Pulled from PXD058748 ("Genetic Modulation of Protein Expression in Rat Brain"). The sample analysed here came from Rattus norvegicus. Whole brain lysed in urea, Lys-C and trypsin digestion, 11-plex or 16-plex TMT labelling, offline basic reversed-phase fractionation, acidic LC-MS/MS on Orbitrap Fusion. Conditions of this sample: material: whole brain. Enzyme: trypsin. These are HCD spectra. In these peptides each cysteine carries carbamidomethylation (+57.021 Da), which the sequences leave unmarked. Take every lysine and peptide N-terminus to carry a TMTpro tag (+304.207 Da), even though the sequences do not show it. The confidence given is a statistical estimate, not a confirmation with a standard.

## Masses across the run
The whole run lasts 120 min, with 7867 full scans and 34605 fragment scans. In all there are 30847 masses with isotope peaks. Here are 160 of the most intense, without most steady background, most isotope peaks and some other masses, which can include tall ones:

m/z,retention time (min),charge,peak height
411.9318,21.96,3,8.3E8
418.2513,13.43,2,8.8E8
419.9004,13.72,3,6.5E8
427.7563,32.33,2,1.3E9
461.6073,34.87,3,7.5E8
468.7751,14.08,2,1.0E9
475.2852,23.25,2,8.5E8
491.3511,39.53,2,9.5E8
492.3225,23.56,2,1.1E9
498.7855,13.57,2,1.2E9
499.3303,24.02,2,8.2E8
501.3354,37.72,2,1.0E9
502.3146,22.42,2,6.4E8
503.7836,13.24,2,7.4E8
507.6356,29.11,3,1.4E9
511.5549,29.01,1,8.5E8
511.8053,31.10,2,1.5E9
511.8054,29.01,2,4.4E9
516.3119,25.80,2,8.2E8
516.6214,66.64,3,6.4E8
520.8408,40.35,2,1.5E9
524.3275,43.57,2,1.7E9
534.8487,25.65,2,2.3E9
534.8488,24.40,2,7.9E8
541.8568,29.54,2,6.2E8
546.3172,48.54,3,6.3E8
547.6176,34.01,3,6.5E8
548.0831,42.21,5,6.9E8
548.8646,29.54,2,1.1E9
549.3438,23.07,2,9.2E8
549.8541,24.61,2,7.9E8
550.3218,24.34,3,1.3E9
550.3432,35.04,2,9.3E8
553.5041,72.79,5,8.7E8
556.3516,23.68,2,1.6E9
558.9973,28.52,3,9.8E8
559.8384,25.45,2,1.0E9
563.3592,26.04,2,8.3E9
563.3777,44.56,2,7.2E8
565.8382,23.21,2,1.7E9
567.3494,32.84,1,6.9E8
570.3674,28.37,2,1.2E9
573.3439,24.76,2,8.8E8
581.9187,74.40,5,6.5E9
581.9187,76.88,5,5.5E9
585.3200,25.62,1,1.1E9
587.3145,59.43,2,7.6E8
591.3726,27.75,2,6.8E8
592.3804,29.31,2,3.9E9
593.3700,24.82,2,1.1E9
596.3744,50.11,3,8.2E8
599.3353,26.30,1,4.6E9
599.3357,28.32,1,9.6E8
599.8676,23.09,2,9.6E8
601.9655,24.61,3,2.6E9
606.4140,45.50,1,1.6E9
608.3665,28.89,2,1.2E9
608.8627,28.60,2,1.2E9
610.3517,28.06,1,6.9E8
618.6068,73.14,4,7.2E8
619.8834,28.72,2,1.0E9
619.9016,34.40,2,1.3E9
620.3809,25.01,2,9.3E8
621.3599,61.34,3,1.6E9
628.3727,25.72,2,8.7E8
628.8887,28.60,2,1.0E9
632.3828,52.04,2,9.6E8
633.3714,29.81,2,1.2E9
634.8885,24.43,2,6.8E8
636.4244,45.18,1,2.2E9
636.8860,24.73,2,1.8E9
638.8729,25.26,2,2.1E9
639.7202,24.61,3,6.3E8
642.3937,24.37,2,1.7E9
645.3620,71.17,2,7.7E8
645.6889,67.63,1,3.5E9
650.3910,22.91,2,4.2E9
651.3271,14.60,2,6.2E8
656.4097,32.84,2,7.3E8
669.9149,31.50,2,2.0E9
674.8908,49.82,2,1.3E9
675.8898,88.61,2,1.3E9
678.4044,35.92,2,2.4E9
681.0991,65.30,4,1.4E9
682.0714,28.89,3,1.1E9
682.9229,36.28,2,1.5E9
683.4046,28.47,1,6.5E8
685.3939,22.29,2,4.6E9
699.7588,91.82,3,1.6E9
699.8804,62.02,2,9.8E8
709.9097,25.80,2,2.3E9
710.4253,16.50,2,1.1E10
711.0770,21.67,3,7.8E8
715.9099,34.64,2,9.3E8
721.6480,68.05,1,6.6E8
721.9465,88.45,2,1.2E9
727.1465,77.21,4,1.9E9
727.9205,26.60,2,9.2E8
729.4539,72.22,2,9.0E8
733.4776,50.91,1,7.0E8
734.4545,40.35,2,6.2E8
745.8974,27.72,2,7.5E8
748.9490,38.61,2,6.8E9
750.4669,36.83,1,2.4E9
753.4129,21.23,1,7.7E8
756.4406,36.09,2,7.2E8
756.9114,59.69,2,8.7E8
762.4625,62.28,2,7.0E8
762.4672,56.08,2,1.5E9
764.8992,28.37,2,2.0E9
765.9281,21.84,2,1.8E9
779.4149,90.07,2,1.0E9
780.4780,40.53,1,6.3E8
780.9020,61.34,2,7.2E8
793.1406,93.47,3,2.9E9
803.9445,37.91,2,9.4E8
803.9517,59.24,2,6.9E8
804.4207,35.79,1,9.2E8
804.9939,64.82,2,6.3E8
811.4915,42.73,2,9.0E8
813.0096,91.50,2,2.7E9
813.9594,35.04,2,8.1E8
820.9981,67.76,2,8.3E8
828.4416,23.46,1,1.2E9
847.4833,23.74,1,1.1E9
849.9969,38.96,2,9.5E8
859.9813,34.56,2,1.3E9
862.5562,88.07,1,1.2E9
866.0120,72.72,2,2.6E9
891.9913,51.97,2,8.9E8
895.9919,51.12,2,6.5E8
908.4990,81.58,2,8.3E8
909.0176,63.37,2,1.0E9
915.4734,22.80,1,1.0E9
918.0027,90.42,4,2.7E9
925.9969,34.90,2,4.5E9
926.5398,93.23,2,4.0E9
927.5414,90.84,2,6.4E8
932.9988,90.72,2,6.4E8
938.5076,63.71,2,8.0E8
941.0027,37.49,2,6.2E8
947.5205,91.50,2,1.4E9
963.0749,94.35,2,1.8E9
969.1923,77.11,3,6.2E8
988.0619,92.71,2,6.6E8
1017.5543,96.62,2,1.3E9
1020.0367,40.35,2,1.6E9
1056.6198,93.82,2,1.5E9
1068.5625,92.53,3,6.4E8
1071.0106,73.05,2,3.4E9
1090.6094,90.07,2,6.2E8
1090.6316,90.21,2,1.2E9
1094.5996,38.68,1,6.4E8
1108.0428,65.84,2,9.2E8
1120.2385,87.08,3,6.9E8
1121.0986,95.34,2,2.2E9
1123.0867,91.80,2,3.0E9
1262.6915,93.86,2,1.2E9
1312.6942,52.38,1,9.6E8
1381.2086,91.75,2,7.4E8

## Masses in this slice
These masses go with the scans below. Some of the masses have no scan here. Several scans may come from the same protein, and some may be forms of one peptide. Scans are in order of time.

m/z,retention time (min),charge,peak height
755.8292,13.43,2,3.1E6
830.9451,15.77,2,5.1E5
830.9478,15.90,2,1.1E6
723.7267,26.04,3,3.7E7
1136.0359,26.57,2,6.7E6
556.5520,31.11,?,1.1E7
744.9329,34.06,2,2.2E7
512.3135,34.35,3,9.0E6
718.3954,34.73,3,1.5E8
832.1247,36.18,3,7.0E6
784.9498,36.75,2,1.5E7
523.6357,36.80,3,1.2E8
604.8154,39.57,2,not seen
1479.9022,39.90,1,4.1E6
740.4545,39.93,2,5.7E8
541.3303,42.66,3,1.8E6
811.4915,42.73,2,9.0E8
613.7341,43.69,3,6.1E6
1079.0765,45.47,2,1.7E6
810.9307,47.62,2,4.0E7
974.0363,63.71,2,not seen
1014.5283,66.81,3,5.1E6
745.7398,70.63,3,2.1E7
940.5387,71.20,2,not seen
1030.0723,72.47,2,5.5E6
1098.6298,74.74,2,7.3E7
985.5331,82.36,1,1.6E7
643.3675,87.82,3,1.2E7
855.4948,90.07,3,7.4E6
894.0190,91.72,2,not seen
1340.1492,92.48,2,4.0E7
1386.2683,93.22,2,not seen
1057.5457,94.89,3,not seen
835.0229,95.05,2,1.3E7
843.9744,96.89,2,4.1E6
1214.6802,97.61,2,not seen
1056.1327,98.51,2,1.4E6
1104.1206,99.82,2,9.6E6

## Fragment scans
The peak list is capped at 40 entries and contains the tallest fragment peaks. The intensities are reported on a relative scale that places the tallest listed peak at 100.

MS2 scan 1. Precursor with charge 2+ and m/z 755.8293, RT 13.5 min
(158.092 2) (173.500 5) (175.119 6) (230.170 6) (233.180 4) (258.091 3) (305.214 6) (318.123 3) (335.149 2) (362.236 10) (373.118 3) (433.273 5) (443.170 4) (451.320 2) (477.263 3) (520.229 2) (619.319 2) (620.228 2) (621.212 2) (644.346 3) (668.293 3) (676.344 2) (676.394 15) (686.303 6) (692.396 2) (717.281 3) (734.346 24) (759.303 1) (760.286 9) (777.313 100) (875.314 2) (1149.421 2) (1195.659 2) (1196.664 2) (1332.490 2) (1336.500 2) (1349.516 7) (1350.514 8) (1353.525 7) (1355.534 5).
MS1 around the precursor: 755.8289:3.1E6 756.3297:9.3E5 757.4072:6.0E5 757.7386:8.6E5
Fragment annotation:
158.09: y1-NH3
175.12: y1
258.09: internal PC
305.21: cleaved tag
318.12: y2-NH3
335.15: y2
362.24: b1
373.12: internal PCD
443.17: internal PCGQ
520.23: y4
619.32: b3
734.35: b4
760.29: y6-NH3
777.31: y6
875.31: y7-NH3
1149.42: y9
Top hit: GPCDPCGQCR
ID confidence: 99%
Could also be: none in contention
Protein: Agrin (Agrn, P25304)

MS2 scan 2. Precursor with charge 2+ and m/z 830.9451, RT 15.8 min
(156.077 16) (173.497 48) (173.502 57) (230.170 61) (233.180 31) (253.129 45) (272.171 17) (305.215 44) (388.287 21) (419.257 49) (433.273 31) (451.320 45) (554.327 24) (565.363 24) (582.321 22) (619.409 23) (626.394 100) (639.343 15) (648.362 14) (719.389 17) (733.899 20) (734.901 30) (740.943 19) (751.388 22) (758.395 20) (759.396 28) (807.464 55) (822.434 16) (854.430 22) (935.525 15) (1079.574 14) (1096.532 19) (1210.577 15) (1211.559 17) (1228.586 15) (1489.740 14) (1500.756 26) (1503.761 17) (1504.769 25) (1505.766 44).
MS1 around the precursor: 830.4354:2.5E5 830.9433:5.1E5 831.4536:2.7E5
Fragment annotation:
305.22: cleaved tag
419.26: b1
451.32: y1
554.33: a2
565.36: y2
582.32: b2
639.34: b3
807.46: y5
822.43: prec-NH3^2
854.43: b5
935.53: y6
1079.57: y8
1096.53: b8
1210.58: b9
Top hit: NYGSQGGQNK
ID confidence: 99%
Could also be: none in contention
Protein: hyaluronoglucosaminidase (Cemip2, A0A0G2JZA7)

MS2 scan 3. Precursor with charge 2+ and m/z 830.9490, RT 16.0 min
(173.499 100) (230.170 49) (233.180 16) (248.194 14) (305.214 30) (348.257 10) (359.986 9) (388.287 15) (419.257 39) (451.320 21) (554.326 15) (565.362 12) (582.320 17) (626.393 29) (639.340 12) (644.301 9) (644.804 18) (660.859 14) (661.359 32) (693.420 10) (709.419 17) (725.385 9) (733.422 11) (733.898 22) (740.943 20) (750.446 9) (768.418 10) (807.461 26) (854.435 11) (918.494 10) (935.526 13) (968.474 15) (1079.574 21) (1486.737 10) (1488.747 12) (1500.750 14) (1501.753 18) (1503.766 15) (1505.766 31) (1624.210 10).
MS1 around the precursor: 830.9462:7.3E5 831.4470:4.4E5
The same precursor as scan 2 and at about the same time. Shared peaks include that scan's b2, b3, b5, y1, y2, y5, y6 and y8.
Fragment annotation:
305.21: cleaved tag
419.26: b1
451.32: y1
554.33: a2
565.36: y2
582.32: b2
639.34: b3
693.42: y3
733.42: y4-NH3
750.45: y4
807.46: y5
854.44: b5
918.49: y6-NH3
935.53: y6
968.47: b7
1079.57: y8
Top hit: NYGSQGGQNK
ID confidence: 99%
Could also be: none in contention
Protein: hyaluronoglucosaminidase (Cemip2, A0A0G2JZA7)

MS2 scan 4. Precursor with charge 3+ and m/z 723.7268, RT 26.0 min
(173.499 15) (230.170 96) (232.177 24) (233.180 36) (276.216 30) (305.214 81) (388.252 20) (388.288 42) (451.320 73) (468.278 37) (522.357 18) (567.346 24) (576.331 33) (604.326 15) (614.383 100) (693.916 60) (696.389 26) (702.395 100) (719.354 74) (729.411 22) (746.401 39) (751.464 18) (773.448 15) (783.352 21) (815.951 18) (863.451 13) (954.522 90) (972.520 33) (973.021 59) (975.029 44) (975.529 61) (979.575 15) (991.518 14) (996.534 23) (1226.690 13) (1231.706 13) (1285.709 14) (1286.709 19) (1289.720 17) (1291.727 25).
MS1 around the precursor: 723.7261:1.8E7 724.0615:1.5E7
Fragment annotation:
305.21: cleaved tag
451.32: y1
604.33: b3-CH4SO
614.38: y2
693.92: y6^2
702.40: prec-CH4SO^3
719.35: b4-CH4SO
729.41: y3
773.45: internal DKPQ
783.35: b4
815.95: y8^2
954.52: y5
Top hit: M[+15.9949]SEDKPQDYK
ID confidence: 99%
Could also be: none in contention
Protein: Catenin beta-1 (Ctnnb1, Q9WU82)

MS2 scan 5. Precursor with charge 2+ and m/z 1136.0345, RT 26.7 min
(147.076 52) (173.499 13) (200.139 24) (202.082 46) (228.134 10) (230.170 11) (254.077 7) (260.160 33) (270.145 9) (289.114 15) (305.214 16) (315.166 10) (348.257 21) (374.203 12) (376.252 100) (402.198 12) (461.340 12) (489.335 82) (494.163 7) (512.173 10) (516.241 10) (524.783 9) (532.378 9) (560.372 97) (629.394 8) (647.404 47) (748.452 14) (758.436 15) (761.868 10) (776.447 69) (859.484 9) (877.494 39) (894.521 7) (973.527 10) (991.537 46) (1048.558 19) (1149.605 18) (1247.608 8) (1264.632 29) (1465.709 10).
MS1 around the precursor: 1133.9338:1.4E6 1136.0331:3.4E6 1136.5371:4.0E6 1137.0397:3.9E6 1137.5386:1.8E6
Fragment annotation:
147.08: y1
200.14: internal NI-CO
202.08: internal SN
228.13: internal NI
260.16: y2
289.11: internal SNS
305.21: cleaved tag
315.17: internal SNI
348.26: a1
374.20: y3
376.25: b1
402.20: internal SSNI
461.34: a2
489.34: b2
532.38: a3
560.37: b3
629.39: b4-H2O
647.40: b4
748.45: a5
758.44: b5-H2O
776.45: b5
859.48: b6-H2O
877.49: b6
973.53: b7-H2O
991.54: b7
1048.56: b8
1149.61: b9
1247.61: b10-NH3
1264.63: b10
1465.71: b12
Top hit: ALASETNGTDSNGSNSSNIQ
ID confidence: 99%
Could also be: none in contention
Protein: Protein phosphatase 3 catalytic subunit alpha (Ppp3ca, P63329)

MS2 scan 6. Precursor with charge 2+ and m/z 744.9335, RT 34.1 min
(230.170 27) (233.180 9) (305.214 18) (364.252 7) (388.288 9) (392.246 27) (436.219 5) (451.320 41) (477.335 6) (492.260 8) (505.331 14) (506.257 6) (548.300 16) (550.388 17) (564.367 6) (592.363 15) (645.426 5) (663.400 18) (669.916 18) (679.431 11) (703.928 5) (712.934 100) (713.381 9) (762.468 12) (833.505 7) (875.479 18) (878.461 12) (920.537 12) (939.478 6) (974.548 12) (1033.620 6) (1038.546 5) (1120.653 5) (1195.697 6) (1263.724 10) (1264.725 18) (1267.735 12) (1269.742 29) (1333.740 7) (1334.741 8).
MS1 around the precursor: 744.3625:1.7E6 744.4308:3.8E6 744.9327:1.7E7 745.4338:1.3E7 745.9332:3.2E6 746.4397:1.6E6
Fragment annotation:
305.21: cleaved tag
364.25: a1
392.25: b1
451.32: y1
477.34: a2
505.33: b2
550.39: y2
564.37: a3
592.36: b3
663.40: b4
679.43: y3
712.93: prec-CH4SO^2
762.47: y4-CH4SO
833.51: y5-CH4SO
875.48: b6-CH4SO
920.54: y6-CH4SO
939.48: b6
974.55: b7-CH4SO
1033.62: y7-CH4SO
1038.55: b7
Top hit: SLSAM[+15.9949]EVK
ID confidence: 99%
Could also be: none in contention
Protein: Alanine--tRNA ligase, cytoplasmic (Aars1, P50475)

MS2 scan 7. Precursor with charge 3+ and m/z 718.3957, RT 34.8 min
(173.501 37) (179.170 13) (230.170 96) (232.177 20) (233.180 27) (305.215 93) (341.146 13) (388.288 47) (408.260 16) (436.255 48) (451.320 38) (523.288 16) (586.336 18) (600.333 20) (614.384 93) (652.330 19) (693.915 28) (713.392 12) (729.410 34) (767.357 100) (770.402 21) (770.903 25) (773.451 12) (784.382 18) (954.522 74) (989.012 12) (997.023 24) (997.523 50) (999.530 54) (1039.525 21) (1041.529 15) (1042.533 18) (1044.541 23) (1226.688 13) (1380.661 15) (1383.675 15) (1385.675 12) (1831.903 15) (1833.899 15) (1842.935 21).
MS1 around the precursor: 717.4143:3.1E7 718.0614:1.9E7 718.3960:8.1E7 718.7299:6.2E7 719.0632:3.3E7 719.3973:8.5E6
Compared with scan 4, this peptide measures about 15.99 Da lighter. Shared peaks include that scan's y1, y2, y3, y5 and y6^2. Moved by the same mass: scan 4's b4 to 767.36.
Fragment annotation:
305.22: cleaved tag
341.15: internal PQD
408.26: a1
436.26: b1
451.32: y1
523.29: b2
600.33: b5^2
614.38: y2
652.33: b3
693.92: y6^2
729.41: y3
767.36: b4
770.40: b8^2
770.90: b8^2 M+1
773.45: internal DKPQ
954.52: y5
Top hit: MSEDKPQDYK
ID confidence: 99%
Could also be: none in contention
Protein: Catenin beta-1 (Ctnnb1, Q9WU82)

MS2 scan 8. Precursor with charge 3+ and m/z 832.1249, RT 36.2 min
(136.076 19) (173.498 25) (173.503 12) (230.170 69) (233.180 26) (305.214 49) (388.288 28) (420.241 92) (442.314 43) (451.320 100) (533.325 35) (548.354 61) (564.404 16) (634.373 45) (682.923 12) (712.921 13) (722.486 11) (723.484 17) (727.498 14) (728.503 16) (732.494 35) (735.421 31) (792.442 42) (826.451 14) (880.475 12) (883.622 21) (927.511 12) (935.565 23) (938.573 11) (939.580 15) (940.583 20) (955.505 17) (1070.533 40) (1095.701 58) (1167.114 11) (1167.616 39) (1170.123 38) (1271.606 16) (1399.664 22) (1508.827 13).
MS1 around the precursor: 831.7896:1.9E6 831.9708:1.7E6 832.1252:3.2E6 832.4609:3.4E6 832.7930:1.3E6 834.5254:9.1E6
Fragment annotation:
136.08: immonium Y
305.21: cleaved tag
420.24: b1
442.31: y2^2
451.32: y1
533.33: b2
548.35: y4^2
634.37: b3
712.92: y7^2
735.42: b4
792.44: b5
826.45: prec-NH3^3
880.48: y10^2
883.62: y2
927.51: a6
955.51: b6
1070.53: b7
1095.70: y4
1271.61: b9
1399.66: b10
Top hit: DLTTGYDSNQPDKK
ID confidence: 99%
Could also be: none in contention
Protein: Phosphoglucomutase 2 (Pgm2, F7FLB2)

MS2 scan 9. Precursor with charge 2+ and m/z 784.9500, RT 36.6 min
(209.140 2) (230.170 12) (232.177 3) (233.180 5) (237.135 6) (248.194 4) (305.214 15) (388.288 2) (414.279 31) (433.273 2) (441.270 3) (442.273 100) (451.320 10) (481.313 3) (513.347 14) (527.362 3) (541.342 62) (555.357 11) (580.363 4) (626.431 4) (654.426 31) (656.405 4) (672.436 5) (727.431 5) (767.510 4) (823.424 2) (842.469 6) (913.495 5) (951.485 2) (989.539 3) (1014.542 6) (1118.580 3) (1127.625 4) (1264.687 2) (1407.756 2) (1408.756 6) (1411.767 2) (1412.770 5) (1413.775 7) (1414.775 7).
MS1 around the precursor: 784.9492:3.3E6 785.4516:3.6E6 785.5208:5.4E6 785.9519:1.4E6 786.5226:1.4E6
Fragment annotation:
305.21: cleaved tag
414.28: a1
442.27: b1
451.32: y1
527.36: a2
555.36: b2
580.36: y2
656.41: b3
727.43: y3
842.47: b5
913.50: y5
989.54: b6
1014.54: y6
1118.58: b7
1127.63: y7
Top hit: HLTGEFEK
ID confidence: 99%
Could also be: none in contention
Protein: GTP-binding nuclear protein Ran, testis-specific isoform (Rasl2-9, Q8K586) (or a close relative)

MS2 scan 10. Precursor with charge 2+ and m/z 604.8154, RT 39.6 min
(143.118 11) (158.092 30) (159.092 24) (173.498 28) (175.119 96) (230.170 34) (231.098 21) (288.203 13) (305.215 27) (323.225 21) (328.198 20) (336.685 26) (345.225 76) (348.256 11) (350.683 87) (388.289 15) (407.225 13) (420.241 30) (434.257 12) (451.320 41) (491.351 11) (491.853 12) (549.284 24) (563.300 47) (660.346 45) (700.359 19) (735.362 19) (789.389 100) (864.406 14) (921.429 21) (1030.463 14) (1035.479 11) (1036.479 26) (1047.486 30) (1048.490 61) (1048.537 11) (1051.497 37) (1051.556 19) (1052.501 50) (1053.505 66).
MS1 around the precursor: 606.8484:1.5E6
Fragment annotation:
158.09: y1-NH3
159.09: immonium W
175.12: y1
288.20: y2
305.22: cleaved tag
328.20: y3-NH3
345.23: y3
420.24: b1
549.28: b2
660.35: y5
735.36: b3
789.39: y6
864.41: b4
921.43: b5
Top hit: DEWEGLR
ID confidence: 98%
Could also be: none in contention
Protein: RNA helicase aquarius (Aqr, A6HP79)

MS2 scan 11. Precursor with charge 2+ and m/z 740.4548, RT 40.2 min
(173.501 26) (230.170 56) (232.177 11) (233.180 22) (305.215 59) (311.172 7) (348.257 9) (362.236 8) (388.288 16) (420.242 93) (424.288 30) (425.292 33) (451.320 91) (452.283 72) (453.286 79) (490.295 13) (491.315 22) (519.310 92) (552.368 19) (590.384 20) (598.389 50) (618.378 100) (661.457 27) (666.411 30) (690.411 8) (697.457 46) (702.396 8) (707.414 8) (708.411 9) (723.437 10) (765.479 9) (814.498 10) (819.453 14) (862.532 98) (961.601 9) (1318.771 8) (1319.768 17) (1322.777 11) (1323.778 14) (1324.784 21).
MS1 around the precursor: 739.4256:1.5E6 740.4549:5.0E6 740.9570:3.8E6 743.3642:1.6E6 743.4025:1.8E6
Fragment annotation:
305.22: cleaved tag
311.17: internal PVN
420.24: b1
451.32: y1
491.32: a2
519.31: b2
552.37: y2
590.38: a3
618.38: b3
666.41: y3
765.48: y4
814.50: b5
862.53: y5
961.60: y6
Top hit: DVVPVNTK
ID confidence: 99%
Could also be: none in contention
Protein: Cadherin-5 (Cdh5, F1M7E5)

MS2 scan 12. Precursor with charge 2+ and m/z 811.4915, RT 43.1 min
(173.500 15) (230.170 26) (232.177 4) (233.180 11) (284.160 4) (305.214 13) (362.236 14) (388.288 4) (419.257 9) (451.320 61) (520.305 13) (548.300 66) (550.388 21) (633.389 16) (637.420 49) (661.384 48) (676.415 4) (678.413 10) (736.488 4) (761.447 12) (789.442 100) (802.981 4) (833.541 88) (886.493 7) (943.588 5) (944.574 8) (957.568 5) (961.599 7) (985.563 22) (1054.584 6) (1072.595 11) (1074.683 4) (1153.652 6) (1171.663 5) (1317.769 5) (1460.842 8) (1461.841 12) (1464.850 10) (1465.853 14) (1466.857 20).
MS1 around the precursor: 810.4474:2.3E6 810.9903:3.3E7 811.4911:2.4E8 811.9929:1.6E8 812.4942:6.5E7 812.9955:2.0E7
Fragment annotation:
284.16: internal PVS
305.21: cleaved tag
362.24: b1
419.26: b2
451.32: y1
520.31: a3
548.30: b3
550.39: y2
633.39: a4
637.42: y3
661.38: b4
736.49: y4
761.45: a5
789.44: b5
802.98: prec-NH3^2
833.54: y5
886.49: b6
943.59: y6-H2O
944.57: y6-NH3
957.57: a7
961.60: y6
985.56: b7
1054.58: b8-H2O
1072.60: b8
1074.68: y7
1153.65: b9-H2O
1171.66: b9
Top hit: GGEIQPVSVK
ID confidence: 99%
Could also be: none in contention
Protein: 10 kDa heat shock protein, mitochondrial (Hspe1, P26772)

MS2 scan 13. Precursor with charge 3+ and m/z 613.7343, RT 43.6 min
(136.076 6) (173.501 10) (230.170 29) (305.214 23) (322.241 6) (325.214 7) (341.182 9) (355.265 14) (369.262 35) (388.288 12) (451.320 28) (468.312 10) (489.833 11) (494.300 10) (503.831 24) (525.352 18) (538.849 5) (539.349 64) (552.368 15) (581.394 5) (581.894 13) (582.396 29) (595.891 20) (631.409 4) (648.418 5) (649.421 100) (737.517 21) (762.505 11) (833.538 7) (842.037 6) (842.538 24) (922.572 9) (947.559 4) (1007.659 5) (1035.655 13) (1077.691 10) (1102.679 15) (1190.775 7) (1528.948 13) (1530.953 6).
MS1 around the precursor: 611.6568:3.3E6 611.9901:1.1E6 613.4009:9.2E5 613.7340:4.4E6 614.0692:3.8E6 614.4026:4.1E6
Fragment annotation:
305.21: cleaved tag
325.21: y3^2
341.18: internal PTAA
369.26: b1^2
451.32: y1
468.31: b3^2
503.83: b4^2
539.35: b5^2
552.37: y2
595.89: b6^2
631.41: y3-H2O
649.42: y3
737.52: b1
762.51: y4
833.54: y5
1077.69: b5
1102.68: y8
1190.78: b6
Top hit: KPTAALPTK
ID confidence: 99%
Could also be: none in contention
Protein: Protein deacetylase HDAC6 (Hdac6, A0A8I6GM68)

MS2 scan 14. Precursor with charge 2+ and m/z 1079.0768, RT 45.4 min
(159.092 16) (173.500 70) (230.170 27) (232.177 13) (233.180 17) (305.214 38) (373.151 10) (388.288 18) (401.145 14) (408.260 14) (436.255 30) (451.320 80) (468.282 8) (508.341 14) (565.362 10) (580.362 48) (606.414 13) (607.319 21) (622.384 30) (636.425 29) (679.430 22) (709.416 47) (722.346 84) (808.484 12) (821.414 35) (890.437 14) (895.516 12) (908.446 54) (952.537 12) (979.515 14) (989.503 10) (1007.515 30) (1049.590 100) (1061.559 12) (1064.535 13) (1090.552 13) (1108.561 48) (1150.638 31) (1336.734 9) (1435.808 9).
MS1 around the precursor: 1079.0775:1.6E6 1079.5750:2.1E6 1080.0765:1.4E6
Fragment annotation:
305.21: cleaved tag
408.26: a1
436.26: b1
451.32: y1
508.34: y2
565.36: y3
607.32: b3
622.38: y4
709.42: y5
722.35: b4
808.48: y6
821.41: b5
890.44: b6-H2O
895.52: y7
908.45: b6
952.54: y8
979.52: a7
989.50: b7-H2O
1007.52: b7
1049.59: y9
1090.55: b8-H2O
1108.56: b8
1150.64: y10
1336.73: y12
1435.81: y13
Top hit: MGNDVSVTPGSVSGGGK
ID confidence: 99%
Could also be: none in contention
Protein: Inter-alpha-trypsin inhibitor heavy chain 5 (Itih5, M0RAR2)

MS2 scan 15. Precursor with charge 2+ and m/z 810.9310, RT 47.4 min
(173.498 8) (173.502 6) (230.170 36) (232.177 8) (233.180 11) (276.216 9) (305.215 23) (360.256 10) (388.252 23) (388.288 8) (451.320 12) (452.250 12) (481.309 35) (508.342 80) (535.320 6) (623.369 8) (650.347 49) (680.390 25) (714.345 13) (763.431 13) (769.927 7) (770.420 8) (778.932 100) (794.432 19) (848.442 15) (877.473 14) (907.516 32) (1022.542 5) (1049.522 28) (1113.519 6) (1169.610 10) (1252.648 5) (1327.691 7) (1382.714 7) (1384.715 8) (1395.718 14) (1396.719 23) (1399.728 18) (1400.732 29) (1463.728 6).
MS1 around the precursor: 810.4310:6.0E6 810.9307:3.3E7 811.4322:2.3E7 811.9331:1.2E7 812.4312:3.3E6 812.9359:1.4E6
Fragment annotation:
305.22: cleaved tag
451.32: y1
452.25: b1
508.34: y2
535.32: b2-CH4SO
623.37: y3
650.35: b3-CH4SO
680.39: y4
714.35: b3
763.43: b4-CH4SO
778.93: prec-CH4SO^2
794.43: y5
877.47: b5-CH4SO
907.52: y6
1022.54: y7
1049.52: b7-CH4SO
1113.52: b7
1169.61: y8
Top hit: M[+15.9949]FDLNGDGK
ID confidence: 99%
Could also be: none in contention
Protein: Calretinin (Calb2, P47728)

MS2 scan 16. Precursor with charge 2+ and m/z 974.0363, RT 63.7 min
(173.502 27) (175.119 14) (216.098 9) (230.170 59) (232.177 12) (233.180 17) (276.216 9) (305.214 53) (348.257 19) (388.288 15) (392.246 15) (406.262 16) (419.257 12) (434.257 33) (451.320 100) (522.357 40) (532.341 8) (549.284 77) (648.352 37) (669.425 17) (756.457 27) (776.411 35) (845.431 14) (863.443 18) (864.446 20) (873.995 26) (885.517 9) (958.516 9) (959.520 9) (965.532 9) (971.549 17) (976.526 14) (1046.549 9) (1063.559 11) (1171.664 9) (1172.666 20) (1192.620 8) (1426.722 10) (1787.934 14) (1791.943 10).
Fragment annotation:
216.10: internal QS
305.21: cleaved tag
406.26: a1
434.26: b1
451.32: y1
522.36: y2
549.28: b2
648.35: b3
669.43: y3
756.46: y4
776.41: b4
845.43: b5-H2O
863.44: b5
958.52: b6-H2O
959.52: b6-H2O M+1
965.53: prec-NH3^2
971.55: y6
976.53: b6
1063.56: b7
1171.66: y8
Top hit: EDVQSLSQSFAK
ID confidence: 99%
Could also be: none in contention
Protein: Cholesterol transporter ABCA5 (Abca5, Q8CF82)

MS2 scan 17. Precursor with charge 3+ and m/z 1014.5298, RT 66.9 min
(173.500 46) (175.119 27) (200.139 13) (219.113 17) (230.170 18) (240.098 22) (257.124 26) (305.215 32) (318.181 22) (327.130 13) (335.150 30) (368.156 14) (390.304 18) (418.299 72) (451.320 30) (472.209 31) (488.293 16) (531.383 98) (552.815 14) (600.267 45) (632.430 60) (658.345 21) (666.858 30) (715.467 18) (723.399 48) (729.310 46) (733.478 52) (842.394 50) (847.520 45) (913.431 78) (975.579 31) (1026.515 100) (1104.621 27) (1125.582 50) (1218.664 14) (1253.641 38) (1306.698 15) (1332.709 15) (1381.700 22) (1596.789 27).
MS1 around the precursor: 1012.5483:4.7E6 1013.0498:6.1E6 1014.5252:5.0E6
Fragment annotation:
175.12: y1
257.12: internal QQ
305.22: cleaved tag
335.15: y2
390.30: a1
418.30: b1
472.21: y3
531.38: b2
600.27: y4
632.43: b3
715.47: b4-H2O
729.31: y5
733.48: b4
842.39: y6
847.52: b5
913.43: y7
975.58: b6
1026.52: y8
1104.62: b7
1125.58: y9
1218.66: b8
1253.64: y10
1332.71: b9
1381.70: y11
1596.79: y13
Top hit: LITTNQENNLSQQQVLALEQHCR
ID confidence: 99%
Could also be: none in contention
Protein: Golgin subfamily A member 1 (Golga1, A6JEW1)

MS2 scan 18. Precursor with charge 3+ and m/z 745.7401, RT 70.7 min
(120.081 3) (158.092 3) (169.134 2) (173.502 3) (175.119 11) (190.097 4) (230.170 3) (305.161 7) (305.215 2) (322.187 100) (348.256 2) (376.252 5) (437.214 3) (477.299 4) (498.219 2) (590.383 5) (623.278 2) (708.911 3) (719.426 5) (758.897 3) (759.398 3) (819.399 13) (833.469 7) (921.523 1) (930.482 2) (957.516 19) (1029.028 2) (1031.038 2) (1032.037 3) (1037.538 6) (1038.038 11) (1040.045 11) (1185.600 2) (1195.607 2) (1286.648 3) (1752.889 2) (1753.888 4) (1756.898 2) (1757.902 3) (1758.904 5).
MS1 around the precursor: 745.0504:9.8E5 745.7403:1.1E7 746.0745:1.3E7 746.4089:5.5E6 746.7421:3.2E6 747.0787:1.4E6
Fragment annotation:
120.08: immonium F
158.09: y1-NH3
175.12: y1
305.16: y2-NH3
305.22: cleaved tag
322.19: y2
348.26: a1
376.25: b1
437.21: y3
477.30: b2
498.22: internal PVGED
590.38: b3
623.28: y5
708.91: b10^2
719.43: b4
758.90: y13^2
759.40: y13^2 M+1
819.40: y7
833.47: b5
930.48: y16^2
957.52: b15^2
1185.60: y10-NH3
1286.65: y11-NH3
1758.90: y15
Top hit: ATLENVTNLRPVGEDFR
ID confidence: 99%
Could also be: none in contention
Protein: CXXC motif containing zinc binding protein (Czib, Q498R7)

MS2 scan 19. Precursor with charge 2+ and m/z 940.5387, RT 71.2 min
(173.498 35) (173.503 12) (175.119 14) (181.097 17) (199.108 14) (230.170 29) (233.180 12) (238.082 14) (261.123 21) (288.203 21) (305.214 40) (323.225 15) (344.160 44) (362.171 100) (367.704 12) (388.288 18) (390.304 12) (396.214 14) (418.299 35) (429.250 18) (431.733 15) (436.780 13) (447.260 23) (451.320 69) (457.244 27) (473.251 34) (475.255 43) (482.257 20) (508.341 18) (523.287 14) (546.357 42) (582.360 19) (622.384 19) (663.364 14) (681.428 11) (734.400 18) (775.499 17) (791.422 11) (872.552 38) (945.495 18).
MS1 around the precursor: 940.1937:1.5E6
Fragment annotation:
305.21: cleaved tag
390.30: a1
418.30: b1
451.32: y1
546.36: b2
582.36: y2
681.43: y3
Top hit: LQPAEVDAAVMK
ID confidence: 90%
Could also be: none in contention
Protein: Zinc finger ZZ-type and EF-hand domain containing 1 (Zzef1, D3ZG78)

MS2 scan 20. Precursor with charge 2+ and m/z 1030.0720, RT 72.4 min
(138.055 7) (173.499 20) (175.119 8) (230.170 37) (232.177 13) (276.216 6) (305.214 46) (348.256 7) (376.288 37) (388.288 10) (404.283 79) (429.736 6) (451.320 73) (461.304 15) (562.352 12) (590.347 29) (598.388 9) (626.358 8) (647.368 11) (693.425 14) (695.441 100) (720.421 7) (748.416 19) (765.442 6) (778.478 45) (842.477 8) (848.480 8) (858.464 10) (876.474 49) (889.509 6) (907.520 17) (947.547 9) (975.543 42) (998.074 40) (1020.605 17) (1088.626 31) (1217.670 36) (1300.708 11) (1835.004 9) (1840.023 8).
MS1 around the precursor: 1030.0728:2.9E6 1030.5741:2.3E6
Fragment annotation:
305.21: cleaved tag
376.29: a1
404.28: b1
451.32: y1
461.30: b2
562.35: a3
590.35: b3
598.39: y2
647.37: b4
695.44: y3
720.42: a5
748.42: b5
778.48: y4-CH4SO
842.48: y4
848.48: a6
858.46: b6-H2O
876.47: b6
907.52: y5-CH4SO
947.55: a7
975.54: b7
998.07: prec-CH4SO^2
1020.61: y6-CH4SO
1088.63: b8
1217.67: b9
1300.71: b10-CH4SO
Top hit: VGEGTQVLEM[+15.9949]PFK
ID confidence: 99%
Could also be: none in contention
Protein: Antithrombin-III (rCG_45963, A6ID68)

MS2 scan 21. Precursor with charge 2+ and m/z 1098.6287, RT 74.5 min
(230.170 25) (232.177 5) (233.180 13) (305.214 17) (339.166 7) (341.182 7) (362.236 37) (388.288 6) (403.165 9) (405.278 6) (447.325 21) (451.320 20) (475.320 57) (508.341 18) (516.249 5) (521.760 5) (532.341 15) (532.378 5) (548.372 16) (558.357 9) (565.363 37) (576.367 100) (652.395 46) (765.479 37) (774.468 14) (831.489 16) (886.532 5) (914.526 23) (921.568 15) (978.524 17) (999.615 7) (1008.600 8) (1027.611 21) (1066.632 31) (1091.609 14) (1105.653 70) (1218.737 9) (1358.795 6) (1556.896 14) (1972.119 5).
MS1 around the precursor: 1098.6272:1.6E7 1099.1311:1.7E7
Fragment annotation:
305.21: cleaved tag
341.18: internal PSGV
362.24: b1
403.17: internal PTGM[+15.9949]
447.33: a2
451.32: y1
475.32: b2
508.34: y2
516.25: internal PTGM[+15.9949]L
548.37: a3
558.36: b3-H2O
565.36: y3
576.37: b3
652.40: y4
765.48: y5
774.47: b5
831.49: b6
914.53: b7-CH4SO
921.57: y7
978.52: b7
1008.60: y8
1027.61: b8-CH4SO
1066.63: prec-CH4SO^2
1091.61: b8
1105.65: y9
1218.74: y10
1358.80: y12-CH4SO
1556.90: y14-CH4SO
Top hit: GLTPTGM[+15.9949]LPSGVLSGGK
ID confidence: 99%
Could also be: none in contention
Protein: Protein phosphatase 3 catalytic subunit alpha (Ppp3ca, P63329)

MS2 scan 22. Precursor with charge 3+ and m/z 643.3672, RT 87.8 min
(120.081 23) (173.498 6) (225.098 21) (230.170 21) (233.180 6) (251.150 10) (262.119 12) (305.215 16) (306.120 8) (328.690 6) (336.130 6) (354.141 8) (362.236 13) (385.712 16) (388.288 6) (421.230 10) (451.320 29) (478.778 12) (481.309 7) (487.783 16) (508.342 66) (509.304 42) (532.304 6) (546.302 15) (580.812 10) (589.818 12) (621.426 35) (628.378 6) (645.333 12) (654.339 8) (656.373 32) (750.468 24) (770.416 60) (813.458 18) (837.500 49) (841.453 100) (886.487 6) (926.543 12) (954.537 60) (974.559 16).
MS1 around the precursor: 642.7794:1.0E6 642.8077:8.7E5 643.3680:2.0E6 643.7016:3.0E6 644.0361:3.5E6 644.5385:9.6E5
Fragment annotation:
120.08: immonium F
225.10: internal HS
251.15: internal LH
262.12: internal FN
305.22: cleaved tag
336.13: internal HSE-H2O
354.14: internal HSE
362.24: b1
451.32: y1
478.78: y6-H2O^2
481.31: a2
487.78: y6^2
508.34: y2
509.30: b2
546.30: b7^2
580.81: b8-H2O^2
589.82: b8^2
621.43: y3
628.38: a3
645.33: b9-H2O^2
654.34: b9^2
656.37: b3
750.47: y4
770.42: b4
813.46: a5
837.50: y5
841.45: b5
926.54: a6
954.54: b6
974.56: y6
Top hit: GFFNALHSELGK
ID confidence: 99%
Could also be: none in contention
Protein: Dehydrogenase/reductase 7 (Dhrs7, D4A0T8)

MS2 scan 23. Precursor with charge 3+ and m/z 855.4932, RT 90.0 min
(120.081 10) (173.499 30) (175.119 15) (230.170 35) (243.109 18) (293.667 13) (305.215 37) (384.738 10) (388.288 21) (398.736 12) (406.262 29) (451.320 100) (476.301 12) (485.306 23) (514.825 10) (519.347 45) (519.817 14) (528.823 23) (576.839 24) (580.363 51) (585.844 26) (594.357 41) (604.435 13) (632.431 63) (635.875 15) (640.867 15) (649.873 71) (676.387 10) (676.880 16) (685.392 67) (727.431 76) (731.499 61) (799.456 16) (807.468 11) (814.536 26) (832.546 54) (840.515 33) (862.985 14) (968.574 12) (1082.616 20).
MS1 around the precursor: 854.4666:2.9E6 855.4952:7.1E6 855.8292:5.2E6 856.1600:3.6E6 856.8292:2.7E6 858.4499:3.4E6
Fragment annotation:
120.08: immonium F
243.11: internal NQ
305.22: cleaved tag
406.26: b1
451.32: y1
476.30: b6-H2O^2
485.31: b6^2
519.35: b2
519.82: b7-H2O^2
528.82: b7^2
576.84: b8-H2O^2
580.36: y2
585.84: b8^2
604.44: a3
632.43: b3
640.87: b9-H2O^2
649.87: b9^2
676.39: b10-H2O^2
676.88: b10-NH3^2
685.39: b10^2
727.43: y3
731.50: b4
814.54: b5-H2O
832.55: b5
840.52: y4
862.99: b13^2
968.57: y5
1082.62: y6
Top hit: TLIVTHSNQALNQLFEK
ID confidence: 99%
Could also be: none in contention
Protein: RNA helicase aquarius (Aqr, A6HP79)

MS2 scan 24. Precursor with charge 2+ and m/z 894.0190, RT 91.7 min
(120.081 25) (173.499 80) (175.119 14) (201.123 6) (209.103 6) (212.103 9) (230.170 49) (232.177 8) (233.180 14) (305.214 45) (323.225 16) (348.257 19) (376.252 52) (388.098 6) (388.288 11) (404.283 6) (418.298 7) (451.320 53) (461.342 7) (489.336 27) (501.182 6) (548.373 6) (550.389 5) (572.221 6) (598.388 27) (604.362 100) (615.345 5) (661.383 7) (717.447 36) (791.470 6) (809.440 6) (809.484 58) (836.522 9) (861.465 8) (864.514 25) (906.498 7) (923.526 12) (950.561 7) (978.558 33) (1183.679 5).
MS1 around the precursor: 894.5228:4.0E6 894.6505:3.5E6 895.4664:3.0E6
Fragment annotation:
120.08: immonium F
212.10: internal NP
305.21: cleaved tag
348.26: a1
376.25: b1
451.32: y1
461.34: a2
489.34: b2
598.39: y2
604.36: b3
717.45: b4
791.47: y4-H2O
809.48: y4
836.52: a5
864.51: b5
906.50: y5-NH3
923.53: y5
950.56: a6
978.56: b6
1183.68: y7
Top hit: AIDLFNPNFK
ID confidence: 99%
Could also be: none in contention
Protein: Small ribosomal subunit protein mS23 (Mrps23, D3ZIN7)

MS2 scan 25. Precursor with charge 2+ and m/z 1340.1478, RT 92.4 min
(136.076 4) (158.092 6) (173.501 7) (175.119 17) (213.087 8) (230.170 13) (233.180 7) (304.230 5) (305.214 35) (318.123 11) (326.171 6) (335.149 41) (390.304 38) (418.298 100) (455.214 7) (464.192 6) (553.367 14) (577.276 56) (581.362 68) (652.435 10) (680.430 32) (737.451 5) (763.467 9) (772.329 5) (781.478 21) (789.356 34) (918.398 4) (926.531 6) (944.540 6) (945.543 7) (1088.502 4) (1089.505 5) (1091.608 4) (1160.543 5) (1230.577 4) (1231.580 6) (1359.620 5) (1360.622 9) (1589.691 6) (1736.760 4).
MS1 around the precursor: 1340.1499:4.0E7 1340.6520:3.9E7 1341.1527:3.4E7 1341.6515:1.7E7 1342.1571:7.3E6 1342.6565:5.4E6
Fragment annotation:
136.08: immonium Y
158.09: y1-NH3
175.12: y1
213.09: internal PD
305.21: cleaved tag
318.12: y2-NH3
326.17: internal PDL
335.15: y2
390.30: a1
418.30: b1
455.21: internal LEPD
464.19: y3
553.37: a2
577.28: y4
581.36: b2
652.44: a3
680.43: b3
763.47: b4-H2O
772.33: y6-NH3
781.48: b4
789.36: y6
918.40: y7
926.53: b5-H2O
944.54: b5
945.54: b5 M+1
1088.50: y9
1089.51: y9 M+1
1091.61: b6
1230.58: y11
1359.62: y12
Top hit: LYVTYFGGDEAAGLEPDLECR
ID confidence: 99%
Could also be: none in contention
Protein: Alanine--tRNA ligase, cytoplasmic (Aars1, P50475)

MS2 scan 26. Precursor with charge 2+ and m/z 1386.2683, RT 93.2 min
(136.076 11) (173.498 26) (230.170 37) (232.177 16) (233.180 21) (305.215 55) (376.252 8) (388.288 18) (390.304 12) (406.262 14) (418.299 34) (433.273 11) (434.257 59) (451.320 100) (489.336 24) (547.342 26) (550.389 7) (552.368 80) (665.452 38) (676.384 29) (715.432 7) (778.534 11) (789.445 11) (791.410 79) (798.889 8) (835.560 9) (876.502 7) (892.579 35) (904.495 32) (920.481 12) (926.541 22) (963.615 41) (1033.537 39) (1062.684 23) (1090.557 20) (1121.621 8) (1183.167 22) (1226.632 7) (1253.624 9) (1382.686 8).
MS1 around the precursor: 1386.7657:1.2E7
Fragment annotation:
136.08: immonium Y
305.22: cleaved tag
406.26: a1
434.26: b1
451.32: y1
547.34: b2
552.37: y2
665.45: y3
676.38: b3
778.53: y4
791.41: b4
835.56: y5
876.50: a5
892.58: y6
904.50: b5
963.62: y7
1033.54: b6
1062.68: y8
1090.56: b7
1253.62: b8
Top hit: ELEDLEGYQNTIVAGGLITK
ID confidence: 99%
Could also be: none in contention
Protein: Pre-mRNA processing factor 40 homolog A (Prpf40a, A0ABK0LZG3)

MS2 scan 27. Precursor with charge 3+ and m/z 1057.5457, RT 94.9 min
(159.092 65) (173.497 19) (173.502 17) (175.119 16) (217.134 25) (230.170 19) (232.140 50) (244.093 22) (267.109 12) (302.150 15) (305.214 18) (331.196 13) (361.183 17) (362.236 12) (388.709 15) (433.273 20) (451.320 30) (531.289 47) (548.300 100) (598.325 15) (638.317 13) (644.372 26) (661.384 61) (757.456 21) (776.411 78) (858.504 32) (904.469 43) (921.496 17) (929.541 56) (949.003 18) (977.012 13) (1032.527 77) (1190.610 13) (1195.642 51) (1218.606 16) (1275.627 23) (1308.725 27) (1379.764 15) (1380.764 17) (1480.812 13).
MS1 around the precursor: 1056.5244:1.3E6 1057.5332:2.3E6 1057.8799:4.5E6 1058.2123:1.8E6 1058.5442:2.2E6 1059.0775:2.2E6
Fragment annotation:
159.09: immonium W
175.12: y1
232.14: y2
244.09: internal DQ
267.11: internal HE
302.15: internal GPF
305.21: cleaved tag
361.18: y3
362.24: b1
433.27: b2
531.29: y5
548.30: b3
598.33: y11^2
644.37: y6
661.38: b4
757.46: y7
776.41: b5
858.50: y8
904.47: b6
929.54: y9
977.01: y19^2
1032.53: b7
1190.61: a8
1195.64: y11
1218.61: b8
1275.63: b9
1308.73: y12
1379.76: y13
1380.76: y13 M+1
1480.81: y14
Top hit: GADIDQQWGPFGNTALHEATLLGLEGR
ID confidence: 99%
Could also be: none in contention
Protein: Double zinc ribbon and ankyrin repeat-containing protein 1 (Dzank1, D4A039)

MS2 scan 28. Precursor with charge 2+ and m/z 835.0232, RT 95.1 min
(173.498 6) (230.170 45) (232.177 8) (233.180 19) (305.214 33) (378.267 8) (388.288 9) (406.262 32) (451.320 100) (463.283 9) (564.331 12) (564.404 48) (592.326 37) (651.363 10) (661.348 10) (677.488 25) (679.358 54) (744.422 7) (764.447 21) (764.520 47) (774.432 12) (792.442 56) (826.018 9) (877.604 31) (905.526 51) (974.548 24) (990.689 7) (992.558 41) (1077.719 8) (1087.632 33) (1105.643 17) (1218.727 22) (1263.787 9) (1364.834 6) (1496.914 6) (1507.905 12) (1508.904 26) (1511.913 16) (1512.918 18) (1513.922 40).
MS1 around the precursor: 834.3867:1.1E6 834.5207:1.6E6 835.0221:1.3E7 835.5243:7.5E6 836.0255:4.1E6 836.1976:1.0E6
Fragment annotation:
305.21: cleaved tag
378.27: a1
406.26: b1
451.32: y1
463.28: b2
564.33: a3
564.40: y2
592.33: b3
651.36: a4
661.35: b4-H2O
677.49: y3
679.36: b4
764.45: a5
764.52: y4
774.43: b5-H2O
792.44: b5
826.02: prec-H2O^2
877.60: y5
905.53: b6
974.55: b7-H2O
990.69: y6
992.56: b7
1077.72: y7
1087.63: b8-H2O
1105.64: b8
1218.73: b9
1263.79: y9
Top hit: TGESILSLLK
ID confidence: 99%
Could also be: none in contention
Protein: Dol-P-Man:Man(5)GlcNAc(2)-PP-Dol alpha-1,3-mannosyltransferase (Alg3, F1M8K7)

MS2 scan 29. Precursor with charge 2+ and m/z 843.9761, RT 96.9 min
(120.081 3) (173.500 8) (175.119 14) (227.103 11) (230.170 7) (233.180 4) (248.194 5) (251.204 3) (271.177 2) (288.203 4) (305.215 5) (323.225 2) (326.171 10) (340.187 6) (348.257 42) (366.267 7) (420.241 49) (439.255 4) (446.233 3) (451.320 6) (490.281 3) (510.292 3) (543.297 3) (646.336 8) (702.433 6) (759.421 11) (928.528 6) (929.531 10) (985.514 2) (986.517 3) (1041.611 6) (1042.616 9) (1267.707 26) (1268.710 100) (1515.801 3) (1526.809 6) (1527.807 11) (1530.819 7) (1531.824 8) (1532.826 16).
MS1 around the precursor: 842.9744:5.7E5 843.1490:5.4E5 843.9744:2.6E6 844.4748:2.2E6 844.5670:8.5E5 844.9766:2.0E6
Fragment annotation:
175.12: y1
227.10: internal PE
271.18: y2-NH3
288.20: y2
305.22: cleaved tag
326.17: internal PEV
340.19: internal PEL
420.24: b1
439.26: internal LPEV
490.28: y4
510.29: internal PEVLA
646.34: b3
702.43: y6
759.42: b4
928.53: y8
985.51: b6
1041.61: y9
1267.71: y11
1268.71: b9
Top hit: DPELPEVLAMLR
ID confidence: 99%
Could also be: none in contention
Protein: Splicing regulator ARVCF (Arvcf, B4F7F3)

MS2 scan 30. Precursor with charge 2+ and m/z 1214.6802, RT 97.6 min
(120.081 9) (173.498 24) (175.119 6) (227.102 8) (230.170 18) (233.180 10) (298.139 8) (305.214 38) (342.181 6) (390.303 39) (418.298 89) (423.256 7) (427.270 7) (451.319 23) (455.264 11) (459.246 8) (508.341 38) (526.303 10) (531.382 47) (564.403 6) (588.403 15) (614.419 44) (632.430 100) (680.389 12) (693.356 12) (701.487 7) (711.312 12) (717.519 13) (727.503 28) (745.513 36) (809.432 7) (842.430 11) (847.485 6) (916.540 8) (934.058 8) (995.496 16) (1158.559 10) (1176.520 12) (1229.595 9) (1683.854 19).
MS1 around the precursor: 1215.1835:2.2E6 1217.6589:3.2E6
Fragment annotation:
120.08: immonium F
305.21: cleaved tag
342.18: internal PPF
390.30: a1
418.30: b1
451.32: y1
455.26: internal IPPF
508.34: y2
526.30: internal PPFLA
531.38: b2
614.42: b3-H2O
632.43: b3
680.39: y4
717.52: a4
727.50: b4-H2O
745.51: b4
809.43: y5
842.43: y13^2
995.50: y7
1158.56: y8
1229.60: y9
1683.85: y13
Top hit: IITIPPFLAYGEEGDGK
ID confidence: 99%
Could also be: none in contention
Protein: Peptidyl-prolyl cis-trans isomerase FKBP9 (Fkbp9, Q66H94)

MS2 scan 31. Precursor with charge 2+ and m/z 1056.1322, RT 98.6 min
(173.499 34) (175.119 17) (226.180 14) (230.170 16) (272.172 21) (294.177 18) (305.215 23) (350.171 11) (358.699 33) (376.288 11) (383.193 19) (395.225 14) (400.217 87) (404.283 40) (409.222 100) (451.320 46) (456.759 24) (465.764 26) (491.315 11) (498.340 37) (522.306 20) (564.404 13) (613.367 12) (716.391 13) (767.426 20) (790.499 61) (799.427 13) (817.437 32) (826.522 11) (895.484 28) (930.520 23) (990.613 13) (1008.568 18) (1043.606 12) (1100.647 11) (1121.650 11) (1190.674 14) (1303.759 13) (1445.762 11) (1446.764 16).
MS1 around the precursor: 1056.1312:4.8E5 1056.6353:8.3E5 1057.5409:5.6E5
Fragment annotation:
305.22: cleaved tag
376.29: a1
404.28: b1
451.32: y1
491.32: b2
564.40: y2
767.43: b4
790.50: y4
895.48: b5
990.61: y6
1008.57: b6
1121.65: b7
1190.67: b8-H2O
1303.76: b9-H2O
Top hit: VSFEQILSLPELK
ID confidence: 99%
Could also be: none in contention
Protein: Calcium and integrin-binding protein 1 (Cib1, Q9R010)

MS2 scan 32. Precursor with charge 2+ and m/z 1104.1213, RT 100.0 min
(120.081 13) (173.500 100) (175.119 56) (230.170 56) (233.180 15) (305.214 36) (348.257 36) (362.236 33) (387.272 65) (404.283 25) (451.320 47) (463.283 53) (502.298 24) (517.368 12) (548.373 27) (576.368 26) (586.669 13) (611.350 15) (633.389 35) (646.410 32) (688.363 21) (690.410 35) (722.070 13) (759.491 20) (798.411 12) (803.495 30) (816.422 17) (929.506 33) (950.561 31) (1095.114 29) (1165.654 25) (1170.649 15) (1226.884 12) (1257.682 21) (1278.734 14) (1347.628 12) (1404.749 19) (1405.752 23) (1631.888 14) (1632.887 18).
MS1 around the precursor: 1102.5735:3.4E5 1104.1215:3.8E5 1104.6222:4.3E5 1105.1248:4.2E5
Fragment annotation:
120.08: immonium F
175.12: y1
305.21: cleaved tag
362.24: b1
387.27: y3
463.28: b2
502.30: y4
548.37: a3
576.37: b3
633.39: b4
688.36: y6
690.41: b5
798.41: y7-H2O
803.50: b6
816.42: y7
929.51: y8
950.56: b7
1095.11: prec-H2O^2
1165.65: b9
1170.65: y10
1257.68: y11
1278.73: b10
1404.75: y12
1405.75: y12 M+1
1631.89: y15
1632.89: y15 M+1
Top hit: GTLGGLFSQILQGEDIVR
ID confidence: 99%
Could also be: none in contention
Protein: Apoptosis inhibitor 5 (Api5, B1WC49)

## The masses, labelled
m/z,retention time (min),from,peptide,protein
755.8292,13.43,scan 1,GPCDPCGQCR,Agrn
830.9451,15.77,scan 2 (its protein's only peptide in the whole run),NYGSQGGQNK,Cemip2 (rests on one peptide)
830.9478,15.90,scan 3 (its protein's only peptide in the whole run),NYGSQGGQNK,Cemip2 (rests on one peptide)
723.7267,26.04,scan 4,M[+15.9949]SEDKPQDYK,Ctnnb1
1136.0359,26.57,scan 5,ALASETNGTDSNGSNSSNIQ,Ppp3ca
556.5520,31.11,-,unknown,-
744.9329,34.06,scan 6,SLSAM[+15.9949]EVK,Aars1
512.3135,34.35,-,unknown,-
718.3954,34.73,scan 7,MSEDKPQDYK,Ctnnb1
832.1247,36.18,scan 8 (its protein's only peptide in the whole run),DLTTGYDSNQPDKK,Pgm2 (rests on one peptide)
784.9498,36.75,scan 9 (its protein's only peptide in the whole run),HLTGEFEK,Rasl2-9 (or a close relative) (rests on one peptide)
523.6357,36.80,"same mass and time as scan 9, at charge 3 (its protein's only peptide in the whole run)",HLTGEFEK,Rasl2-9 (or a close relative) (rests on one peptide)
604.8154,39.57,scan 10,DEWEGLR,Aqr
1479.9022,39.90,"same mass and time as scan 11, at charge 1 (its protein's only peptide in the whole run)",DVVPVNTK,Cdh5 (rests on one peptide)
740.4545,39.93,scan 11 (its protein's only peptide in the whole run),DVVPVNTK,Cdh5 (rests on one peptide)
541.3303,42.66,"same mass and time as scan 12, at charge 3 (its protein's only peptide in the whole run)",GGEIQPVSVK,Hspe1 (rests on one peptide)
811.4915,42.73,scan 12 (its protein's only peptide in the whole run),GGEIQPVSVK,Hspe1 (rests on one peptide)
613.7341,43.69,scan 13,KPTAALPTK,Hdac6
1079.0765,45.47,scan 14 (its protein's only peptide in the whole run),MGNDVSVTPGSVSGGGK,Itih5 (rests on one peptide)
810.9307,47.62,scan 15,M[+15.9949]FDLNGDGK,Calb2
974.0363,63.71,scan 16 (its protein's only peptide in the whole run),EDVQSLSQSFAK,Abca5 (rests on one peptide)
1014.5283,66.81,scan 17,LITTNQENNLSQQQVLALEQHCR,Golga1
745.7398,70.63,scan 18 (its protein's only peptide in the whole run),ATLENVTNLRPVGEDFR,Czib (rests on one peptide)
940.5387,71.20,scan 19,LQPAEVDAAVMK,Zzef1
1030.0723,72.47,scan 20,VGEGTQVLEM[+15.9949]PFK,Antithrombin-III (A6ID68)
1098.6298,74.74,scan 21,GLTPTGM[+15.9949]LPSGVLSGGK,Ppp3ca
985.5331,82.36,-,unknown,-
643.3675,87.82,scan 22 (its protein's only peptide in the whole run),GFFNALHSELGK,Dhrs7 (rests on one peptide)
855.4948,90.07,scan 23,TLIVTHSNQALNQLFEK,Aqr
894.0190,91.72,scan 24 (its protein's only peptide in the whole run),AIDLFNPNFK,Mrps23 (rests on one peptide)
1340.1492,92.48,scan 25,LYVTYFGGDEAAGLEPDLECR,Aars1
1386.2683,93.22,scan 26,ELEDLEGYQNTIVAGGLITK,Prpf40a
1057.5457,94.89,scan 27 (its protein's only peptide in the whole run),GADIDQQWGPFGNTALHEATLLGLEGR,Dzank1 (rests on one peptide)
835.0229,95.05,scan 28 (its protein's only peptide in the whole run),TGESILSLLK,Alg3 (rests on one peptide)
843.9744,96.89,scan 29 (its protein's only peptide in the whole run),DPELPEVLAMLR,Arvcf (rests on one peptide)
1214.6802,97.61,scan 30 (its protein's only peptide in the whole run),IITIPPFLAYGEEGDGK,Fkbp9 (rests on one peptide)
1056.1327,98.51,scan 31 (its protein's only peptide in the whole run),VSFEQILSLPELK,Cib1 (rests on one peptide)
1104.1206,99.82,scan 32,GTLGGLFSQILQGEDIVR,Api5

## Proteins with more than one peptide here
- Scans 5 and 21: 2 peptides of Protein phosphatase 3 catalytic subunit alpha (Ppp3ca, P63329). These scans cover residues 425-441 and 502-521 of its 521 residues.
- Scans 6 and 25: 2 peptides of Alanine--tRNA ligase, cytoplasmic (Aars1, P50475). These scans cover residues 133-153 and 773-780 of its 968 residues.
- Scans 10 and 23: 2 peptides of RNA helicase aquarius (Aqr, A6HP79). These scans cover residues 551-557 and 849-865 of its 1484 residues.